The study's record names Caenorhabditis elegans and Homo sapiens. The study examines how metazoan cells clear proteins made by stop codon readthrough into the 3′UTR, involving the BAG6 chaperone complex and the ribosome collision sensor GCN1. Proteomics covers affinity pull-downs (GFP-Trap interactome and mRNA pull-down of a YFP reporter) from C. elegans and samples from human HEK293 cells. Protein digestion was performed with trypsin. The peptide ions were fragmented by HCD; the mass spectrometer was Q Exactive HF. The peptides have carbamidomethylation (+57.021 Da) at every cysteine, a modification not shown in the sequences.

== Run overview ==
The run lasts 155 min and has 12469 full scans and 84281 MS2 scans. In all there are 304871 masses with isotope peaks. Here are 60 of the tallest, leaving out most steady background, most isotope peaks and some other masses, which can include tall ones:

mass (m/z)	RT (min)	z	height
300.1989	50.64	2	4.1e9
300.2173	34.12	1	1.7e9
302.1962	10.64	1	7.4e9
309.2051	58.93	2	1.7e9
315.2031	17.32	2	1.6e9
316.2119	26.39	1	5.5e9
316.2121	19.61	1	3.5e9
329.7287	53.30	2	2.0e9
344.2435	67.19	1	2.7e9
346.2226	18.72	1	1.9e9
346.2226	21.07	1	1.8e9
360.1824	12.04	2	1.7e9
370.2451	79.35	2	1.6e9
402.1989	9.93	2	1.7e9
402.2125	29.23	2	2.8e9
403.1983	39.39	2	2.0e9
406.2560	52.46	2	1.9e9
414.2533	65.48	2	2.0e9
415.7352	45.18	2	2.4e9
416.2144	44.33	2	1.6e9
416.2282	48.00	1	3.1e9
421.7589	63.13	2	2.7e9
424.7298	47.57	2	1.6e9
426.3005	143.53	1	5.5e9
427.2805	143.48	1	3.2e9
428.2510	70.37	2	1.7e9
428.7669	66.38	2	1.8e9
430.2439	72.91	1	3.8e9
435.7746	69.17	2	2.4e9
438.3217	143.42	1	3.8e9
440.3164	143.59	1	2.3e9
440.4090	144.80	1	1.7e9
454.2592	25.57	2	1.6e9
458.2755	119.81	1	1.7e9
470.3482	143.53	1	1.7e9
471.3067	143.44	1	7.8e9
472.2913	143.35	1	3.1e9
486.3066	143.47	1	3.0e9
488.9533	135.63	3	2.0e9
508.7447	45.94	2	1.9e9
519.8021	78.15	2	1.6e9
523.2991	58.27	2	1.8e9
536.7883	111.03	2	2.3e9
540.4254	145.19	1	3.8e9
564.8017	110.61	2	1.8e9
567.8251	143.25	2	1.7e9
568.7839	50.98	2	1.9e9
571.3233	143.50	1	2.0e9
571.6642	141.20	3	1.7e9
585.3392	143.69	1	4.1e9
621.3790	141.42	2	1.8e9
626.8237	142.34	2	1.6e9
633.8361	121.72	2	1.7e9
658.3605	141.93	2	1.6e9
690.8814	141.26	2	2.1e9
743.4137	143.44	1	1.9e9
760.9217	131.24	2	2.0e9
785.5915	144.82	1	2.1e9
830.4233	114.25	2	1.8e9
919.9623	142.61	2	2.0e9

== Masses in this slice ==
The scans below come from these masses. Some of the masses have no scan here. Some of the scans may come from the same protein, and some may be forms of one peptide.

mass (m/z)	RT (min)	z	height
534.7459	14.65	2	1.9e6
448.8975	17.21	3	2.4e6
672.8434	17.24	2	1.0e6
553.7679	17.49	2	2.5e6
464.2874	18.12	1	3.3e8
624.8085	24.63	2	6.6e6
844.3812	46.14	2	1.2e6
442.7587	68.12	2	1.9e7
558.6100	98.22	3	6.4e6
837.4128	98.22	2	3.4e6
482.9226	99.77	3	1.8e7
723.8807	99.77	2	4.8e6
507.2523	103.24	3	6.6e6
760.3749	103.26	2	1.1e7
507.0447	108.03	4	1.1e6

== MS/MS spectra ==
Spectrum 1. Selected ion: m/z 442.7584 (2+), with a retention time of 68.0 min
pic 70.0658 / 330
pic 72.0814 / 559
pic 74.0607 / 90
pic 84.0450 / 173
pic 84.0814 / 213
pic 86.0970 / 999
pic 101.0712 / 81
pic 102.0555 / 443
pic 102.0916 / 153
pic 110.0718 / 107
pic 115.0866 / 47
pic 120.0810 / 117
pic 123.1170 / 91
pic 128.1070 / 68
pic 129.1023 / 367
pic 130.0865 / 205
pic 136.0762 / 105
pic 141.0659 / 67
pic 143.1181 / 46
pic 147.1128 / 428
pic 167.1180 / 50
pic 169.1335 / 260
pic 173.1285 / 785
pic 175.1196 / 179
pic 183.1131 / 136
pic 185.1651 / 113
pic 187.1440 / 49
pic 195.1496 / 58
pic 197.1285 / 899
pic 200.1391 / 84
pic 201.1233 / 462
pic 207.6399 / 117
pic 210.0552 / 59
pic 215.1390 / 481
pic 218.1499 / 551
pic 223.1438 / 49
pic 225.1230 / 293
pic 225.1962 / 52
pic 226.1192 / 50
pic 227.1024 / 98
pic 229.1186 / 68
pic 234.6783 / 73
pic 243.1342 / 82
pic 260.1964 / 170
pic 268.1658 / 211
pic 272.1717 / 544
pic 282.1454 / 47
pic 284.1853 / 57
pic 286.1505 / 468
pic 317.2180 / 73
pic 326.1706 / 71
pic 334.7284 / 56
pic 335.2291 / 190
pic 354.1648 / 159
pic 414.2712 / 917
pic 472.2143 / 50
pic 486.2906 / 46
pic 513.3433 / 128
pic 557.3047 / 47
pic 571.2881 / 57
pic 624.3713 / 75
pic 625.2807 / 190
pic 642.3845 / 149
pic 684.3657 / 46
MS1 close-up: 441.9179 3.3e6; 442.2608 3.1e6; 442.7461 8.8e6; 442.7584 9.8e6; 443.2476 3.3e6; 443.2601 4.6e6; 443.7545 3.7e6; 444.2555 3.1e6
Shortlist: {"ELEVPVAK": 0.98}
Source protein: Vacuolar protein sorting-associated protein 13 (vps-13a, Q94010)
Peak identities: 86.0970 immonium L/I, 414.2712 y4, 197.1285 int(VP), 72.0814 immonium V, 218.1499 y2, 215.1390 a2, 201.1233 y2-NH3, 102.0555 a1, 147.1128 y1, 129.1023 y1-H2O, 70.0658 immonium P, 225.1230 b2-H2O, 169.1335 int(VP-CO), 84.0814 immonium K-NH3, 268.1658 int(PVA), 130.0865 y1-NH3, 84.0450 immonium E-H2O, 354.1648 b3-H2O, 642.3845 y6, 513.3433 y5, 207.6399 y4^2+, 200.1391 y2-H2O, 243.1342 b2, 624.3713 y6-H2O, 317.2180 y3, 326.1706 int(EVP), 229.1186 int(EV)

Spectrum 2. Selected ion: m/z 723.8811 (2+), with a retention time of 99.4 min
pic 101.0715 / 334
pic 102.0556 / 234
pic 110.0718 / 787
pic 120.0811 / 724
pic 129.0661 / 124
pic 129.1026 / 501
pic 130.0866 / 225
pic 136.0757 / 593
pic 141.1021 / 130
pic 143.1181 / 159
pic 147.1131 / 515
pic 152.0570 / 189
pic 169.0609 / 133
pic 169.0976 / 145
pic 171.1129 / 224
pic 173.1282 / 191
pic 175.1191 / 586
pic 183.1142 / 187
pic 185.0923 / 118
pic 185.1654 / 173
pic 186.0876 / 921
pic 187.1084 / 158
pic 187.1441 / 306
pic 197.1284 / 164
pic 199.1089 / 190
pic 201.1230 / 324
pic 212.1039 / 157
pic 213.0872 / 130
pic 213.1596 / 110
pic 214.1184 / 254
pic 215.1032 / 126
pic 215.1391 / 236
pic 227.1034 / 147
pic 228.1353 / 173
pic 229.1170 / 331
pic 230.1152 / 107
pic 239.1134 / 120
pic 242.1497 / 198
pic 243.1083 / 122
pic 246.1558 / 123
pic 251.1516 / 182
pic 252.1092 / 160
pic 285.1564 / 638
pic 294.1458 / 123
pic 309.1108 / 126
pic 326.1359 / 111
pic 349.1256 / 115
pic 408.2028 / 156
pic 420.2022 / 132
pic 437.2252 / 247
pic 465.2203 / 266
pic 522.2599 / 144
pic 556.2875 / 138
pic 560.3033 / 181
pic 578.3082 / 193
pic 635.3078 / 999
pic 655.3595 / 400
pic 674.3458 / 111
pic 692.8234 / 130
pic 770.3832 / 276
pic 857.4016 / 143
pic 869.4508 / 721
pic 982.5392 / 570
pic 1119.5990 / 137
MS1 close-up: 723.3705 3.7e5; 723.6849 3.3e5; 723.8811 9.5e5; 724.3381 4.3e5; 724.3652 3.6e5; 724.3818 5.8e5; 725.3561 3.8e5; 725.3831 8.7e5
Shortlist: {"VNNHLVDVFYAR": 0.99}
Source protein: Nucleolin homolog 1 (nucl-1, O45181)
Peak identities: 110.0718 immonium H, 120.0811 immonium F, 869.4508 y7, 136.0757 immonium Y, 175.1191 y1, 982.5392 y8, 655.3595 y5, 770.3832 y6, 465.2203 b4, 214.1184 b2, 437.2252 a4, 578.3082 b5, 560.3033 y9^2+, 556.2875 y4, 1119.5990 y9, 246.1558 y2, 674.3458 y11^2+

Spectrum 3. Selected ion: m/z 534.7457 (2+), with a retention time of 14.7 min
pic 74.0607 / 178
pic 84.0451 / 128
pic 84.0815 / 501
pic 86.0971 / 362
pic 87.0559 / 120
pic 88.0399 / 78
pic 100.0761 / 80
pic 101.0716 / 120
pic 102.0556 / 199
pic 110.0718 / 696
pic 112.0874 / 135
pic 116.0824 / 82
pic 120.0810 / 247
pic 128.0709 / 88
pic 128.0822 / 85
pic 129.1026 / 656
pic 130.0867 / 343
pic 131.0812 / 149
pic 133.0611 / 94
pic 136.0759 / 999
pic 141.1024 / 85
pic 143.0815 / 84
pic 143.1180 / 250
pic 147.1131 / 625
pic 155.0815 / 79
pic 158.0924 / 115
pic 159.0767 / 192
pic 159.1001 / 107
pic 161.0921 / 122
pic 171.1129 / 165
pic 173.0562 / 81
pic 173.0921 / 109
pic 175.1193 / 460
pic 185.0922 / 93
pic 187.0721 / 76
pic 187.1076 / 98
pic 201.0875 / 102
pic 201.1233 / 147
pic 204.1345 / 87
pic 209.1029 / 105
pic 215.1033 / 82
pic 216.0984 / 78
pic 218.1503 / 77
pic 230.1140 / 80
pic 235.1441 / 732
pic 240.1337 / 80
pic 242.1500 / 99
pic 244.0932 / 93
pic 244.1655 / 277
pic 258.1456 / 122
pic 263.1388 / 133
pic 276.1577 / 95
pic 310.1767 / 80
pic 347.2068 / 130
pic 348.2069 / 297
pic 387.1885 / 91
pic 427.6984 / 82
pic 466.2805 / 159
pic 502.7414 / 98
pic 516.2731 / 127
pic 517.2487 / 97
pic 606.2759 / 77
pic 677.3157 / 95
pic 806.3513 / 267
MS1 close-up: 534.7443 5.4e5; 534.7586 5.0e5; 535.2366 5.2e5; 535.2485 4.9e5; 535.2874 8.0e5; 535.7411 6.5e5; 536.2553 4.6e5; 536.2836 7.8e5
Shortlist: {"YVEASNEEK": 0.85}
Source protein: Saposin B-type domain-containing protein (spp-10, Q18276)
Peak identities: 136.0759 immonium Y, 235.1441 a2, 129.1026 y1-H2O, 147.1131 y1, 84.0815 immonium K-NH3, 130.0867 y1-NH3, 806.3513 y7, 102.0556 immonium E, 263.1388 b2, 84.0451 immonium E-H2O, 258.1456 y2-H2O, 87.0559 immonium N, 677.3157 y6, 276.1577 y2, 387.1885 y3-H2O, 606.2759 y5

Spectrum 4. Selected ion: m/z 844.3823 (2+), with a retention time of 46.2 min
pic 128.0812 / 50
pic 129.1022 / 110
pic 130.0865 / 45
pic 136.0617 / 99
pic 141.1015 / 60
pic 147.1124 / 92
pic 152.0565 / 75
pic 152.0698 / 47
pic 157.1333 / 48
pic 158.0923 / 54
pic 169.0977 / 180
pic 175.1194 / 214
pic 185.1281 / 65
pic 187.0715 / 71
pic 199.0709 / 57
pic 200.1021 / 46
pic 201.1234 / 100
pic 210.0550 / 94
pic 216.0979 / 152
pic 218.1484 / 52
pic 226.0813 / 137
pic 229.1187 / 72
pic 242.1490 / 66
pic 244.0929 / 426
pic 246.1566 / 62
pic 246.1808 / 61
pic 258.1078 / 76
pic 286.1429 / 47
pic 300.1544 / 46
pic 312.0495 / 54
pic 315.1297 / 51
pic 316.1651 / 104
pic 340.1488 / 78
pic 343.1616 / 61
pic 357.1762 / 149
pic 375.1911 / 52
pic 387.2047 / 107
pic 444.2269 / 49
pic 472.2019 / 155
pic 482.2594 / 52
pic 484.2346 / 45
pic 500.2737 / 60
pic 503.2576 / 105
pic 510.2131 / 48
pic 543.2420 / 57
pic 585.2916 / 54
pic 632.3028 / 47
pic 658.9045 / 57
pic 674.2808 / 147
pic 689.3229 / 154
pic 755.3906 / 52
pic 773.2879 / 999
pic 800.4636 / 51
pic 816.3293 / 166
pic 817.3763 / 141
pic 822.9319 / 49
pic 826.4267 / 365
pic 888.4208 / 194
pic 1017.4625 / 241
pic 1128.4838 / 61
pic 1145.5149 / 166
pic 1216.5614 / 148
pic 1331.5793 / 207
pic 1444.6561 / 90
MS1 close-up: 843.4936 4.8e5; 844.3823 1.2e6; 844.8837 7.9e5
Shortlist: {"NELDAQEAQGEAGEAR": 0.99}
Source protein: Nulp1-pending protein (CELE_K07A12.1, P90919)
Peak identities: 244.0929 b2, 1017.4625 y10, 175.1194 y1, 1331.5793 y13, 888.4208 y9, 1145.5149 y11, 472.2019 b4, 689.3229 y7, 216.0979 a2, 357.1762 b3, 1216.5614 y12, 817.3763 y8, 226.0813 b2-H2O, 503.2576 y5, 201.1234 int(LD-CO), 1444.6561 y14, 340.1488 b3-NH3, 258.1078 int(QE), 229.1187 int(LD), 187.0715 int(DA), 246.1566 y2, 1128.4838 y11-NH3, 543.2420 b5, 158.0923 y1-NH3, 315.1297 int(DAQ), 632.3028 y6, 200.1021 int(AQ), 300.1544 int(LDA)

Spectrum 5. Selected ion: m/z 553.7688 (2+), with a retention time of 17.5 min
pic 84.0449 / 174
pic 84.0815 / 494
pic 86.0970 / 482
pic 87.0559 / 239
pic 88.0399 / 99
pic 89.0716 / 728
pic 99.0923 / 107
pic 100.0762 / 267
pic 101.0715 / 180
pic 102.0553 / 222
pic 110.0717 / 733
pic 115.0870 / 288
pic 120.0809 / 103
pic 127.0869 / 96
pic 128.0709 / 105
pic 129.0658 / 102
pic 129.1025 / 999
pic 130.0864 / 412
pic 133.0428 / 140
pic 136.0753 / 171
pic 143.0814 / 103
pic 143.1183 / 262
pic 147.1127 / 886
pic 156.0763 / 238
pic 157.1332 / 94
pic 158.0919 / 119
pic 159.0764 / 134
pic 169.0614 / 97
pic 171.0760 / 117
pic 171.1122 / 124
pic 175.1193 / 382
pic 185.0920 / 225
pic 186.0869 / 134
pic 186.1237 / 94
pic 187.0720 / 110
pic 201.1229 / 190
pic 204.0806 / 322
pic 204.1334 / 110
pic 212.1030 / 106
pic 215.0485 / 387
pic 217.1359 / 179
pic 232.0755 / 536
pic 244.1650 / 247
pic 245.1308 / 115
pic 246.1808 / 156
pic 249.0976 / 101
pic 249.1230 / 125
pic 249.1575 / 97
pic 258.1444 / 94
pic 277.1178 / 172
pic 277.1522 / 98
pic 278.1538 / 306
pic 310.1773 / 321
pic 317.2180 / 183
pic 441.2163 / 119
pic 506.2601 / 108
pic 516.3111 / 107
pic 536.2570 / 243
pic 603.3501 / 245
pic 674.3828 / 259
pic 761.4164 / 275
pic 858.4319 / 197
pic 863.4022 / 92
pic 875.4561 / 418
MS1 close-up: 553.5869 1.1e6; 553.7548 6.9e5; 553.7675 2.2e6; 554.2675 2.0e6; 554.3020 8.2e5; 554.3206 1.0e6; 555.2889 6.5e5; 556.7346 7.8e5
Shortlist: {"ACNSASAQGLK": 0.99}
Source protein: Saposin B-type domain-containing protein (spp-10, Q18276)
Peak identities: 129.1025 y1-H2O, 147.1127 y1, 232.0755 b2, 84.0815 immonium K-NH3, 86.0970 immonium L/I, 875.4561 y9, 130.0864 y1-NH3, 204.0806 a2, 761.4164 y8, 674.3828 y7, 603.3501 y6, 87.0559 immonium N, 858.4319 y9-NH3, 317.2180 y3, 101.0715 immonium Q, 84.0449 immonium Q-NH3, 133.0428 immonium C(cam), 516.3111 y5

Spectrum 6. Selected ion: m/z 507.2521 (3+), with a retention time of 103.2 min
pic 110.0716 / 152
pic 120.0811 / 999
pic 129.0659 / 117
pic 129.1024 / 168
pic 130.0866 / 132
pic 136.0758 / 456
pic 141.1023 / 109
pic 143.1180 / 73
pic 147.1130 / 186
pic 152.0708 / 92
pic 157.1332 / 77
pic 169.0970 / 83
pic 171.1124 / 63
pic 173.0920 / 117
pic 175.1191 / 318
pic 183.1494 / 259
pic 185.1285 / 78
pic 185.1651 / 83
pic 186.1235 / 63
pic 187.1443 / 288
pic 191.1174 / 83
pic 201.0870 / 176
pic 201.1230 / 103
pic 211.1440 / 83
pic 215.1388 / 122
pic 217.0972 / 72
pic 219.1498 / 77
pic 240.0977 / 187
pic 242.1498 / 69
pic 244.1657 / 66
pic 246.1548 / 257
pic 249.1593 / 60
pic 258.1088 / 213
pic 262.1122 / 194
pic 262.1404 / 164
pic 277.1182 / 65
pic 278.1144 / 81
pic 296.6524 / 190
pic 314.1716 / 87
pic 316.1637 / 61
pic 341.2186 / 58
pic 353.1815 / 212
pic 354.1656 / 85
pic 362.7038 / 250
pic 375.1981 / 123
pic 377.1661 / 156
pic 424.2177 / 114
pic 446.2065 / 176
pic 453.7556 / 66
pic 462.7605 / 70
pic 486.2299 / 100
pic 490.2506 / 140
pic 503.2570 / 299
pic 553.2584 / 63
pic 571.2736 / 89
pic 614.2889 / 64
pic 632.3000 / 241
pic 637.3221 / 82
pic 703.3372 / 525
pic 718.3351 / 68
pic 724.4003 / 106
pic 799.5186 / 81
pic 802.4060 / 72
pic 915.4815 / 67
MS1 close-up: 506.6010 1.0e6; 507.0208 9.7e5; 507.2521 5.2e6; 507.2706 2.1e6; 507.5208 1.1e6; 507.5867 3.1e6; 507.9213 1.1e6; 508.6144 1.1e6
Shortlist: {"EQLAEFVAEQEAR": 0.99}
Source protein: ANK_REP_REGION domain-containing protein (CELE_T07C4.3, A0A8S4SL88)
Peak identities: 120.0811 immonium F, 703.3372 y6, 175.1191 y1, 503.2570 y4, 246.1548 y2, 632.3000 y5, 258.1088 b2, 353.1815 b3-H2O, 240.0977 b2-H2O, 201.0870 int(AE), 375.1981 y3, 173.0920 int(AE-CO), 424.2177 b4-H2O, 486.2299 y4-NH3, 571.2736 b5, 314.1716 int(LAE), 354.1656 b3-NH3, 185.1285 int(LA), 157.1332 int(LA-CO), 143.1180 int(VA-CO), 802.4060 y7, 242.1498 int(QL), 718.3351 b6, 277.1182 int(EF), 614.2889 y5-H2O, 171.1124 int(VA), 553.2584 b5-H2O

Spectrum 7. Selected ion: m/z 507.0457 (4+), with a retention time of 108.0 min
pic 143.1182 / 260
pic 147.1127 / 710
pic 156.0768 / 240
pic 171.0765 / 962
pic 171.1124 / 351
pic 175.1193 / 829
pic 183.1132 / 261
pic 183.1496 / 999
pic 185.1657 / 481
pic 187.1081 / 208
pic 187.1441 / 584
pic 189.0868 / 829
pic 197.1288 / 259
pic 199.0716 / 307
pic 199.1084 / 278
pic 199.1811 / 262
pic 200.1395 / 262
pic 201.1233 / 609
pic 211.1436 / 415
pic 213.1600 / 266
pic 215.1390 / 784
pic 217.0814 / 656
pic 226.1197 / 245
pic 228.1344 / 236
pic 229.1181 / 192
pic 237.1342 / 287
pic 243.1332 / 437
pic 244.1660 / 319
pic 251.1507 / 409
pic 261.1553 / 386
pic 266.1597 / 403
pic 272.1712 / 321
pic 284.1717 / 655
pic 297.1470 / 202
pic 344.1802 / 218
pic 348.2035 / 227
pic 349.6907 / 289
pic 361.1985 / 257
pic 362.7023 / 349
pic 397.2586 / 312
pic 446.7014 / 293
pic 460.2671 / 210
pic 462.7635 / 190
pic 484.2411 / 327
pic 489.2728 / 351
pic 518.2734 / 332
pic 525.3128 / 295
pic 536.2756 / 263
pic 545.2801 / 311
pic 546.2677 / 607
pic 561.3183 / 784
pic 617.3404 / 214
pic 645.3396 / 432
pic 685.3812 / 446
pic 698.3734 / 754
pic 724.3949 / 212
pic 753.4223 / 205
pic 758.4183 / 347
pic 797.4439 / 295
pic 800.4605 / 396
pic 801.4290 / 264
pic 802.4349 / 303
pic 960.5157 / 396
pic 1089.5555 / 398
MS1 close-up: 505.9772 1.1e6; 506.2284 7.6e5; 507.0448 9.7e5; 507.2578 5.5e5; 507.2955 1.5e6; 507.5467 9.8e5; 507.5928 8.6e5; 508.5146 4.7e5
Shortlist: {"ESPLHVLKPTGLDIQIHK": 0.90}
Source protein: Vacuolar protein sorting-associated protein 13 (vps-13a, Q94010)
Peak identities: 189.0868 a2, 561.3183 y10^2+, 147.1127 y1, 217.0814 b2, 284.1717 y2, 546.2677 b5-H2O, 685.3812 b13-H2O^2+, 645.3396 b6-H2O, 266.1597 y2-H2O, 758.4183 b7-H2O, 484.2411 int(PTGLD), 397.2586 y3, 199.0716 b2-H2O, 525.3128 y4, 348.2035 int(PLH), 753.4223 y6

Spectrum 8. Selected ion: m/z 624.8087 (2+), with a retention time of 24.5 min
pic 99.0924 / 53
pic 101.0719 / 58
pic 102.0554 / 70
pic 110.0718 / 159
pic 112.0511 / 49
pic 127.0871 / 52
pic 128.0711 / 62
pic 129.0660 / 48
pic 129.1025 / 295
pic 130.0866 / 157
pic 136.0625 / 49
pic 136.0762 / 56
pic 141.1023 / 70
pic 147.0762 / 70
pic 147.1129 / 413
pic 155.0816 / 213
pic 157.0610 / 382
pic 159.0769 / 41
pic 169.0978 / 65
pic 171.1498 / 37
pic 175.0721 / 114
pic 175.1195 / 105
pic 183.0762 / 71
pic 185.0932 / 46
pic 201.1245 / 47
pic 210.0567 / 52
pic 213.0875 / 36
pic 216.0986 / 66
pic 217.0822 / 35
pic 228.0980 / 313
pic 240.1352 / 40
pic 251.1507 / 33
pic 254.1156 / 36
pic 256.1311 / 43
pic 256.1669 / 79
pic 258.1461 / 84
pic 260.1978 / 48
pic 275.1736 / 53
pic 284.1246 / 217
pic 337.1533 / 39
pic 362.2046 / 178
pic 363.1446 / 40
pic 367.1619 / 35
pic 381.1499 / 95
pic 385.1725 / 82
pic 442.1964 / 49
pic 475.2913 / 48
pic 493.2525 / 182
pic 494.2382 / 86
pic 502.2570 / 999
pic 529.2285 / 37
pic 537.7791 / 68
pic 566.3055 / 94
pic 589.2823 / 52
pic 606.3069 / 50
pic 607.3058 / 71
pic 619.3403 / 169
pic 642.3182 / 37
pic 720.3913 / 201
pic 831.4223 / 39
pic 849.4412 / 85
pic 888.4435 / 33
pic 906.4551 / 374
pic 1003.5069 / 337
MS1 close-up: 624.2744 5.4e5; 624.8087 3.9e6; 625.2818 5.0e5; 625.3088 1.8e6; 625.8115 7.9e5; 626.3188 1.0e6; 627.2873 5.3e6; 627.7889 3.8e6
Shortlist: {"SSAPGETGSISQK": 0.99}
Source protein: Vacuolar protein sorting-associated protein 13 (vps-13a, Q94010)
Peak identities: 502.2570 y10^2+, 147.1129 y1, 157.0610 b2-H2O, 906.4551 y9, 1003.5069 y10, 228.0980 b3-H2O, 129.1025 y1-H2O, 284.1246 int(PGE), 155.0816 int(PG), 720.3913 y7, 493.2525 y10-H2O^2+, 362.2046 y3, 619.3403 y6, 130.0866 y1-NH3, 175.0721 b2, 849.4412 y8, 258.1461 y2-NH3, 385.1725 int(PGET), 147.0762 a2, 141.1023 int(AP-CO), 102.0554 immonium E, 537.7791 y11^2+, 216.0986 int(SQ), 169.0978 int(AP), 101.0719 immonium Q, 275.1736 y2, 127.0871 int(PG-CO), 442.1964 int(PGETG), 475.2913 y4, 201.1245 int(SI), 256.1311 int(SAP), 159.0769 int(SA), 831.4223 y8-H2O, 529.2285 b6, 888.4435 y9-H2O

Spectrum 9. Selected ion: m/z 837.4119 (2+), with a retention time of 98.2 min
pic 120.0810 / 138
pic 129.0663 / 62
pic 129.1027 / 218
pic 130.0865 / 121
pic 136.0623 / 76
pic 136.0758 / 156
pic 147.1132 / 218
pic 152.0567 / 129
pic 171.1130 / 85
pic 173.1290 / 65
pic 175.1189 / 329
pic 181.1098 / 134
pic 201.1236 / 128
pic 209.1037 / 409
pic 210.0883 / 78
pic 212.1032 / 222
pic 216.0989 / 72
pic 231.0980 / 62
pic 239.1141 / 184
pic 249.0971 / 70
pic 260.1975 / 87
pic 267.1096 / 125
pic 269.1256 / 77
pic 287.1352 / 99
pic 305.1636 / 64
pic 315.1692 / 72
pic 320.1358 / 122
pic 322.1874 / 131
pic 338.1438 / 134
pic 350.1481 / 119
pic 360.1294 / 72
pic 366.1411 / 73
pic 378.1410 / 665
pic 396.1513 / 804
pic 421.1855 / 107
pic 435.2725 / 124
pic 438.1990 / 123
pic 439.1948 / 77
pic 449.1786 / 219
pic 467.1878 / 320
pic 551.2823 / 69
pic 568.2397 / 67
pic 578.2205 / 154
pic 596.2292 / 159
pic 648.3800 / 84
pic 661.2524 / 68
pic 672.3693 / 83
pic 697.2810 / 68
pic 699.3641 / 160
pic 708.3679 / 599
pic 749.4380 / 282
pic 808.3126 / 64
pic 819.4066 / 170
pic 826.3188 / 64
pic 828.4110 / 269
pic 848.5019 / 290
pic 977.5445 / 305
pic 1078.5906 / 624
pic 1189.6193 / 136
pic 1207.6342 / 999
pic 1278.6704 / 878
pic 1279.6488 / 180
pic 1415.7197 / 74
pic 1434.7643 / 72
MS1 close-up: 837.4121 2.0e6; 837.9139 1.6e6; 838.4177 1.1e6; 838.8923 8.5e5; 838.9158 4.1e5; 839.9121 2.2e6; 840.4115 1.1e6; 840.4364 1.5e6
Shortlist: {"EEHAETEVTNVIFR": 0.99}
Source protein: ANK_REP_REGION domain-containing protein (CELE_T07C4.3, A0A8S4SL88)
Peak identities: 1207.6342 y10, 1278.6704 y11, 396.1513 b3, 378.1410 b3-H2O, 1078.5906 y9, 708.3679 y12^2+, 209.1037 int(HA), 175.1189 y1, 467.1878 b4, 977.5445 y8, 848.5019 y7, 749.4380 y6, 828.4110 precursor-H2O^2+, 449.1786 b4-H2O, 239.1141 int(EH-CO), 699.3641 y12-H2O^2+, 596.2292 b5, 578.2205 b5-H2O, 120.0810 immonium F, 1189.6193 y10-H2O, 338.1438 int(EHA), 181.1098 int(HA-CO), 322.1874 y2, 201.1236 int(VT), 267.1096 int(EH), 435.2725 y3, 320.1358 int(EHA-H2O), 648.3800 y5, 439.1948 a4, 1415.7197 y12, 315.1692 int(VTN), 216.0989 int(TN), 249.0971 int(EH-H2O), 697.2810 b6, 568.2397 a5, 173.1290 int(VT-CO), 305.1636 y2-NH3, 808.3126 b7-H2O, 826.3188 b7, 231.0980 a2

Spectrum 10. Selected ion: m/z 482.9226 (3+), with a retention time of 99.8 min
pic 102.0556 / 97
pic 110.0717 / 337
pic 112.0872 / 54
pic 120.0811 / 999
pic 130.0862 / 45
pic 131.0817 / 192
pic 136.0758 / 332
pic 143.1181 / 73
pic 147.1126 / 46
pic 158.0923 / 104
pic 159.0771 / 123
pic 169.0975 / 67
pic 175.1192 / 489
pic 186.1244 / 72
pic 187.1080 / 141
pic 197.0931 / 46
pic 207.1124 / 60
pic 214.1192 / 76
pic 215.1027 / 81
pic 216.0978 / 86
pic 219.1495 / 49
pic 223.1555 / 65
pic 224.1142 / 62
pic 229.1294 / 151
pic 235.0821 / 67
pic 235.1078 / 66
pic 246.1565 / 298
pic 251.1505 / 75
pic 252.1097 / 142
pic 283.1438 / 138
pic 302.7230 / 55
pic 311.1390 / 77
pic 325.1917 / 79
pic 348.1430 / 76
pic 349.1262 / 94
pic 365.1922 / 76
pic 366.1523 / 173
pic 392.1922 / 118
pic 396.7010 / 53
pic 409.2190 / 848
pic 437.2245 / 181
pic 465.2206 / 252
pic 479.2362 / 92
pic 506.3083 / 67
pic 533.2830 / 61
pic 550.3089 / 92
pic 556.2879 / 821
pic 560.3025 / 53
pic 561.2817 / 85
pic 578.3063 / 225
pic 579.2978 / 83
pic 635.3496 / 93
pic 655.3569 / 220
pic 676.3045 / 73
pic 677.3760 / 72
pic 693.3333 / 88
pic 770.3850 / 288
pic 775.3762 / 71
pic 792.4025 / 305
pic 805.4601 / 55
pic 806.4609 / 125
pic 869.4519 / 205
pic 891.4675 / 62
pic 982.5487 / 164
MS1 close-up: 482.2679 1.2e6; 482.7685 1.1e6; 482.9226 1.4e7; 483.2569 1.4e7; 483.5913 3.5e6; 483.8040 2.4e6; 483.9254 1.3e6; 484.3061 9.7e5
Same neutral mass as scan 2, at another charge and at about the same time. Shared peaks include that scan's b5, y1, y2, y4, y5, y6, y7 and y9^2+.
Shortlist: {"VNNHLVDVFYAR": 0.99}
Source protein: Nucleolin homolog 1 (nucl-1, O45181)
Peak identities: 120.0811 immonium F, 409.2190 y3, 556.2879 y4, 175.1192 y1, 110.0717 immonium H, 136.0758 immonium Y, 792.4025 b7, 246.1565 y2, 770.3850 y6, 465.2206 b4, 578.3063 b5, 655.3569 y5, 869.4519 y7, 437.2245 a4, 366.1523 int(NNH), 229.1294 y2-NH3, 252.1097 int(NH), 187.1080 int(VD-CO), 392.1922 y3-NH3, 158.0923 y1-NH3, 550.3089 a5, 479.2362 int(NNHL), 561.2817 b5-NH3, 215.1027 int(VD), 311.1390 b3-NH3, 365.1922 int(NHL), 214.1192 b2, 251.1505 int(HL), 677.3760 b6, 186.1244 a2, 775.3762 b7-NH3, 235.1078 int(YA), 223.1555 int(HL-CO), 224.1142 int(NH-CO), 891.4675 b8, 207.1124 int(YA-CO), 112.0872 immonium R-NH3, 560.3025 y9^2+, 396.7010 b7^2+, 197.0931 b2-NH3
Likely co-fragmented peptide: SAGLEIFAR, charge 2, m/z 482.27; its peaks: 159.0771 b2, 216.0978 b3, 506.3083 y4, 635.3496 y5, 805.4601 y7

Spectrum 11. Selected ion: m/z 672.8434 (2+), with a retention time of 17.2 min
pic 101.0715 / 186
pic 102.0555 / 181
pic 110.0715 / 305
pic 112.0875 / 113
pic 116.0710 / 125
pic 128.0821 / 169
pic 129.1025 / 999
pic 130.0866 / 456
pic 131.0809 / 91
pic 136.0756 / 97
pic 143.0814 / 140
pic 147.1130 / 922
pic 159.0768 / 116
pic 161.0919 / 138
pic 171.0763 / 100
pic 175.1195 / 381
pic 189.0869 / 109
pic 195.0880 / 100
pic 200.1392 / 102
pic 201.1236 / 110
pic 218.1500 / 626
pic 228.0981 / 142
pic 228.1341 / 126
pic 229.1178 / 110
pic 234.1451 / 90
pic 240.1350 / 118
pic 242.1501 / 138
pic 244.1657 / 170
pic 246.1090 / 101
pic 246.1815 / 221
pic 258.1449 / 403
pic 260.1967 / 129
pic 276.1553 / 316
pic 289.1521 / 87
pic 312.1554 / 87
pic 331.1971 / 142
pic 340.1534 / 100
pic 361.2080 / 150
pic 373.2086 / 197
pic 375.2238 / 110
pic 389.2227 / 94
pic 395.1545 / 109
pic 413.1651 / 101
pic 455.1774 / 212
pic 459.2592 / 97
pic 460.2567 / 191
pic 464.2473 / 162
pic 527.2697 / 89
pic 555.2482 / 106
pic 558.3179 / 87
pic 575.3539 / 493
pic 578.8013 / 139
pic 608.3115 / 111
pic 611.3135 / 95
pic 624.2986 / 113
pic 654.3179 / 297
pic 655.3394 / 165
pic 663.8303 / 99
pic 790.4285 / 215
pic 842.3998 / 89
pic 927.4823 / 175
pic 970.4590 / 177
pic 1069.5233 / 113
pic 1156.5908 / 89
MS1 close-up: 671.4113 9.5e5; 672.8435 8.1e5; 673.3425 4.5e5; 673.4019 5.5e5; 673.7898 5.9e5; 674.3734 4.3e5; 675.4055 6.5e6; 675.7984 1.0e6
Shortlist: {"STGATHSTVQVEK": 0.99}
Source protein: Proton-coupled zinc antiporter SLC30A5 (slc-30a5, Q8WQB6)
Peak identities: 129.1025 y1-H2O, 147.1130 y1, 130.0866 y1-NH3, 258.1449 y2-H2O, 276.1553 y2, 110.0715 immonium H, 790.4285 y7, 101.0715 immonium Q, 102.0555 immonium E, 970.4590 b10, 927.4823 y8, 464.2473 y8^2+, 228.0981 b3-H2O, 578.8013 y11^2+, 161.0919 a2, 1069.5233 b11, 375.2238 y3, 189.0869 b2, 555.2482 b6, 246.1090 b3, 171.0763 b2-H2O, 663.8303 precursor-H2O^2+, 842.3998 b9, 1156.5908 y11

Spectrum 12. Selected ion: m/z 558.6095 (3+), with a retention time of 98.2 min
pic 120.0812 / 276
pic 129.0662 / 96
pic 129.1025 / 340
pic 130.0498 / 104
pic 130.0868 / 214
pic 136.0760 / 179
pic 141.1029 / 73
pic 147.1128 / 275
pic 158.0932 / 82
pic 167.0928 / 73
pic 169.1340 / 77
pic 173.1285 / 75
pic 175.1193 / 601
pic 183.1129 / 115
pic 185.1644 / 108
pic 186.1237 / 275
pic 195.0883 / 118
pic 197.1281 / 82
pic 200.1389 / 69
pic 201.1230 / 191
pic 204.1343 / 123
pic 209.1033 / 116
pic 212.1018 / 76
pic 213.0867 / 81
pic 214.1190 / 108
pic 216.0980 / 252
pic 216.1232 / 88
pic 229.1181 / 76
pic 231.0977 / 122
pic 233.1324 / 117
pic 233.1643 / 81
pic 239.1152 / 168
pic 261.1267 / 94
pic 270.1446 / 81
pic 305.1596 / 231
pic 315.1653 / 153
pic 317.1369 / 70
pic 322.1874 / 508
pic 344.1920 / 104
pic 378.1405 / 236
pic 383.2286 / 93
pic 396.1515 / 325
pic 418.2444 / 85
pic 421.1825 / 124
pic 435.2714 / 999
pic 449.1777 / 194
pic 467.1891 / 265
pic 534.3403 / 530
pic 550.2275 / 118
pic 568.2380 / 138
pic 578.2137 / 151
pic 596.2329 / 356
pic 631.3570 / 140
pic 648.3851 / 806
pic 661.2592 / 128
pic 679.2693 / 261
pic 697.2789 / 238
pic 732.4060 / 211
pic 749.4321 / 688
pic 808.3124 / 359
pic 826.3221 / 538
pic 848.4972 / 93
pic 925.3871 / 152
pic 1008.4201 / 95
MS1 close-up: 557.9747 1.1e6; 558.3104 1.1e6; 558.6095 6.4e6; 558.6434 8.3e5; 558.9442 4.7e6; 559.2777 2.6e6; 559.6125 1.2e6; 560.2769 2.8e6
The same neutral mass as scan 9, in a different charge state and at about the same time. Recurring here: that scan's b6, b7, y1, y2, y3, y5, y6 and y7.
Shortlist: {"EEHAETEVTNVIFR": 0.99}
Source protein: ANK_REP_REGION domain-containing protein (CELE_T07C4.3, A0A8S4SL88)
Peak identities: 435.2714 y3, 648.3851 y5, 749.4321 y6, 175.1193 y1, 826.3221 b7, 534.3403 y4, 322.1874 y2, 808.3124 b7-H2O, 596.2329 b5, 396.1515 b3, 120.0812 immonium F, 186.1237 int(NV-CO), 467.1891 b4, 679.2693 b6-H2O, 216.0980 int(TN), 697.2789 b6, 378.1405 b3-H2O, 305.1596 y2-NH3, 732.4060 y6-NH3, 449.1777 b4-H2O, 201.1230 int(VT), 315.1653 int(VTN), 925.3871 b8, 631.3570 y5-NH3, 568.2380 a5, 231.0977 a2, 209.1033 int(HA), 183.1129 int(VT-H2O), 214.1190 int(NV), 1008.4201 b9-H2O, 848.4972 y7, 418.2444 y3-NH3, 158.0932 y1-NH3, 229.1181 int(EV), 173.1285 int(VT-CO)

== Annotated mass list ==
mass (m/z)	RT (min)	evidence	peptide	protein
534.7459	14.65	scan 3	YVEASNEEK	spp-10
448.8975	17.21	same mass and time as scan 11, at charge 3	STGATHSTVQVEK	slc-30a5
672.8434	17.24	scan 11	STGATHSTVQVEK	slc-30a5
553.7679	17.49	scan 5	ACNSASAQGLK	spp-10
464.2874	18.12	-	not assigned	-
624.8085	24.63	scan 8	SSAPGETGSISQK	vps-13a
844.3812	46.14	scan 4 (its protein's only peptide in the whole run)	NELDAQEAQGEAGEAR	Nulp1-pending protein (P90919) (rests on one peptide)
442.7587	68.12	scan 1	ELEVPVAK	vps-13a
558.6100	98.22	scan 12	EEHAETEVTNVIFR	ANK_REP_REGION domain-containing protein (A0A8S4SL88)
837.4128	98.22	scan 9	EEHAETEVTNVIFR	ANK_REP_REGION domain-containing protein (A0A8S4SL88)
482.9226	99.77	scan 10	VNNHLVDVFYAR	nucl-1
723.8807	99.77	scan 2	VNNHLVDVFYAR	nucl-1
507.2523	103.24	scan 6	EQLAEFVAEQEAR	ANK_REP_REGION domain-containing protein (A0A8S4SL88)
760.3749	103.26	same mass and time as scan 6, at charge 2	EQLAEFVAEQEAR	ANK_REP_REGION domain-containing protein (A0A8S4SL88)
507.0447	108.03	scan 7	ESPLHVLKPTGLDIQIHK	vps-13a

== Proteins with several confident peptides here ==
- Scans 1, 7 and 8: 3 peptides of Vacuolar protein sorting-associated protein 13 (vps-13a, Q94010). These scans cover residues 723-740, 793-800 and 1684-1696 of its 3212 residues.
- Scans 3 and 5: 2 peptides of Saposin B-type domain-containing protein (spp-10, Q18276). These scans cover residues 212-222 and 226-234 of its 429 residues.
- Scans 6, 9 and 12: 2 peptides of ANK_REP_REGION domain-containing protein (CELE_T07C4.3, A0A8S4SL88). These scans cover residues 388-401 and 415-427 of its 651 residues.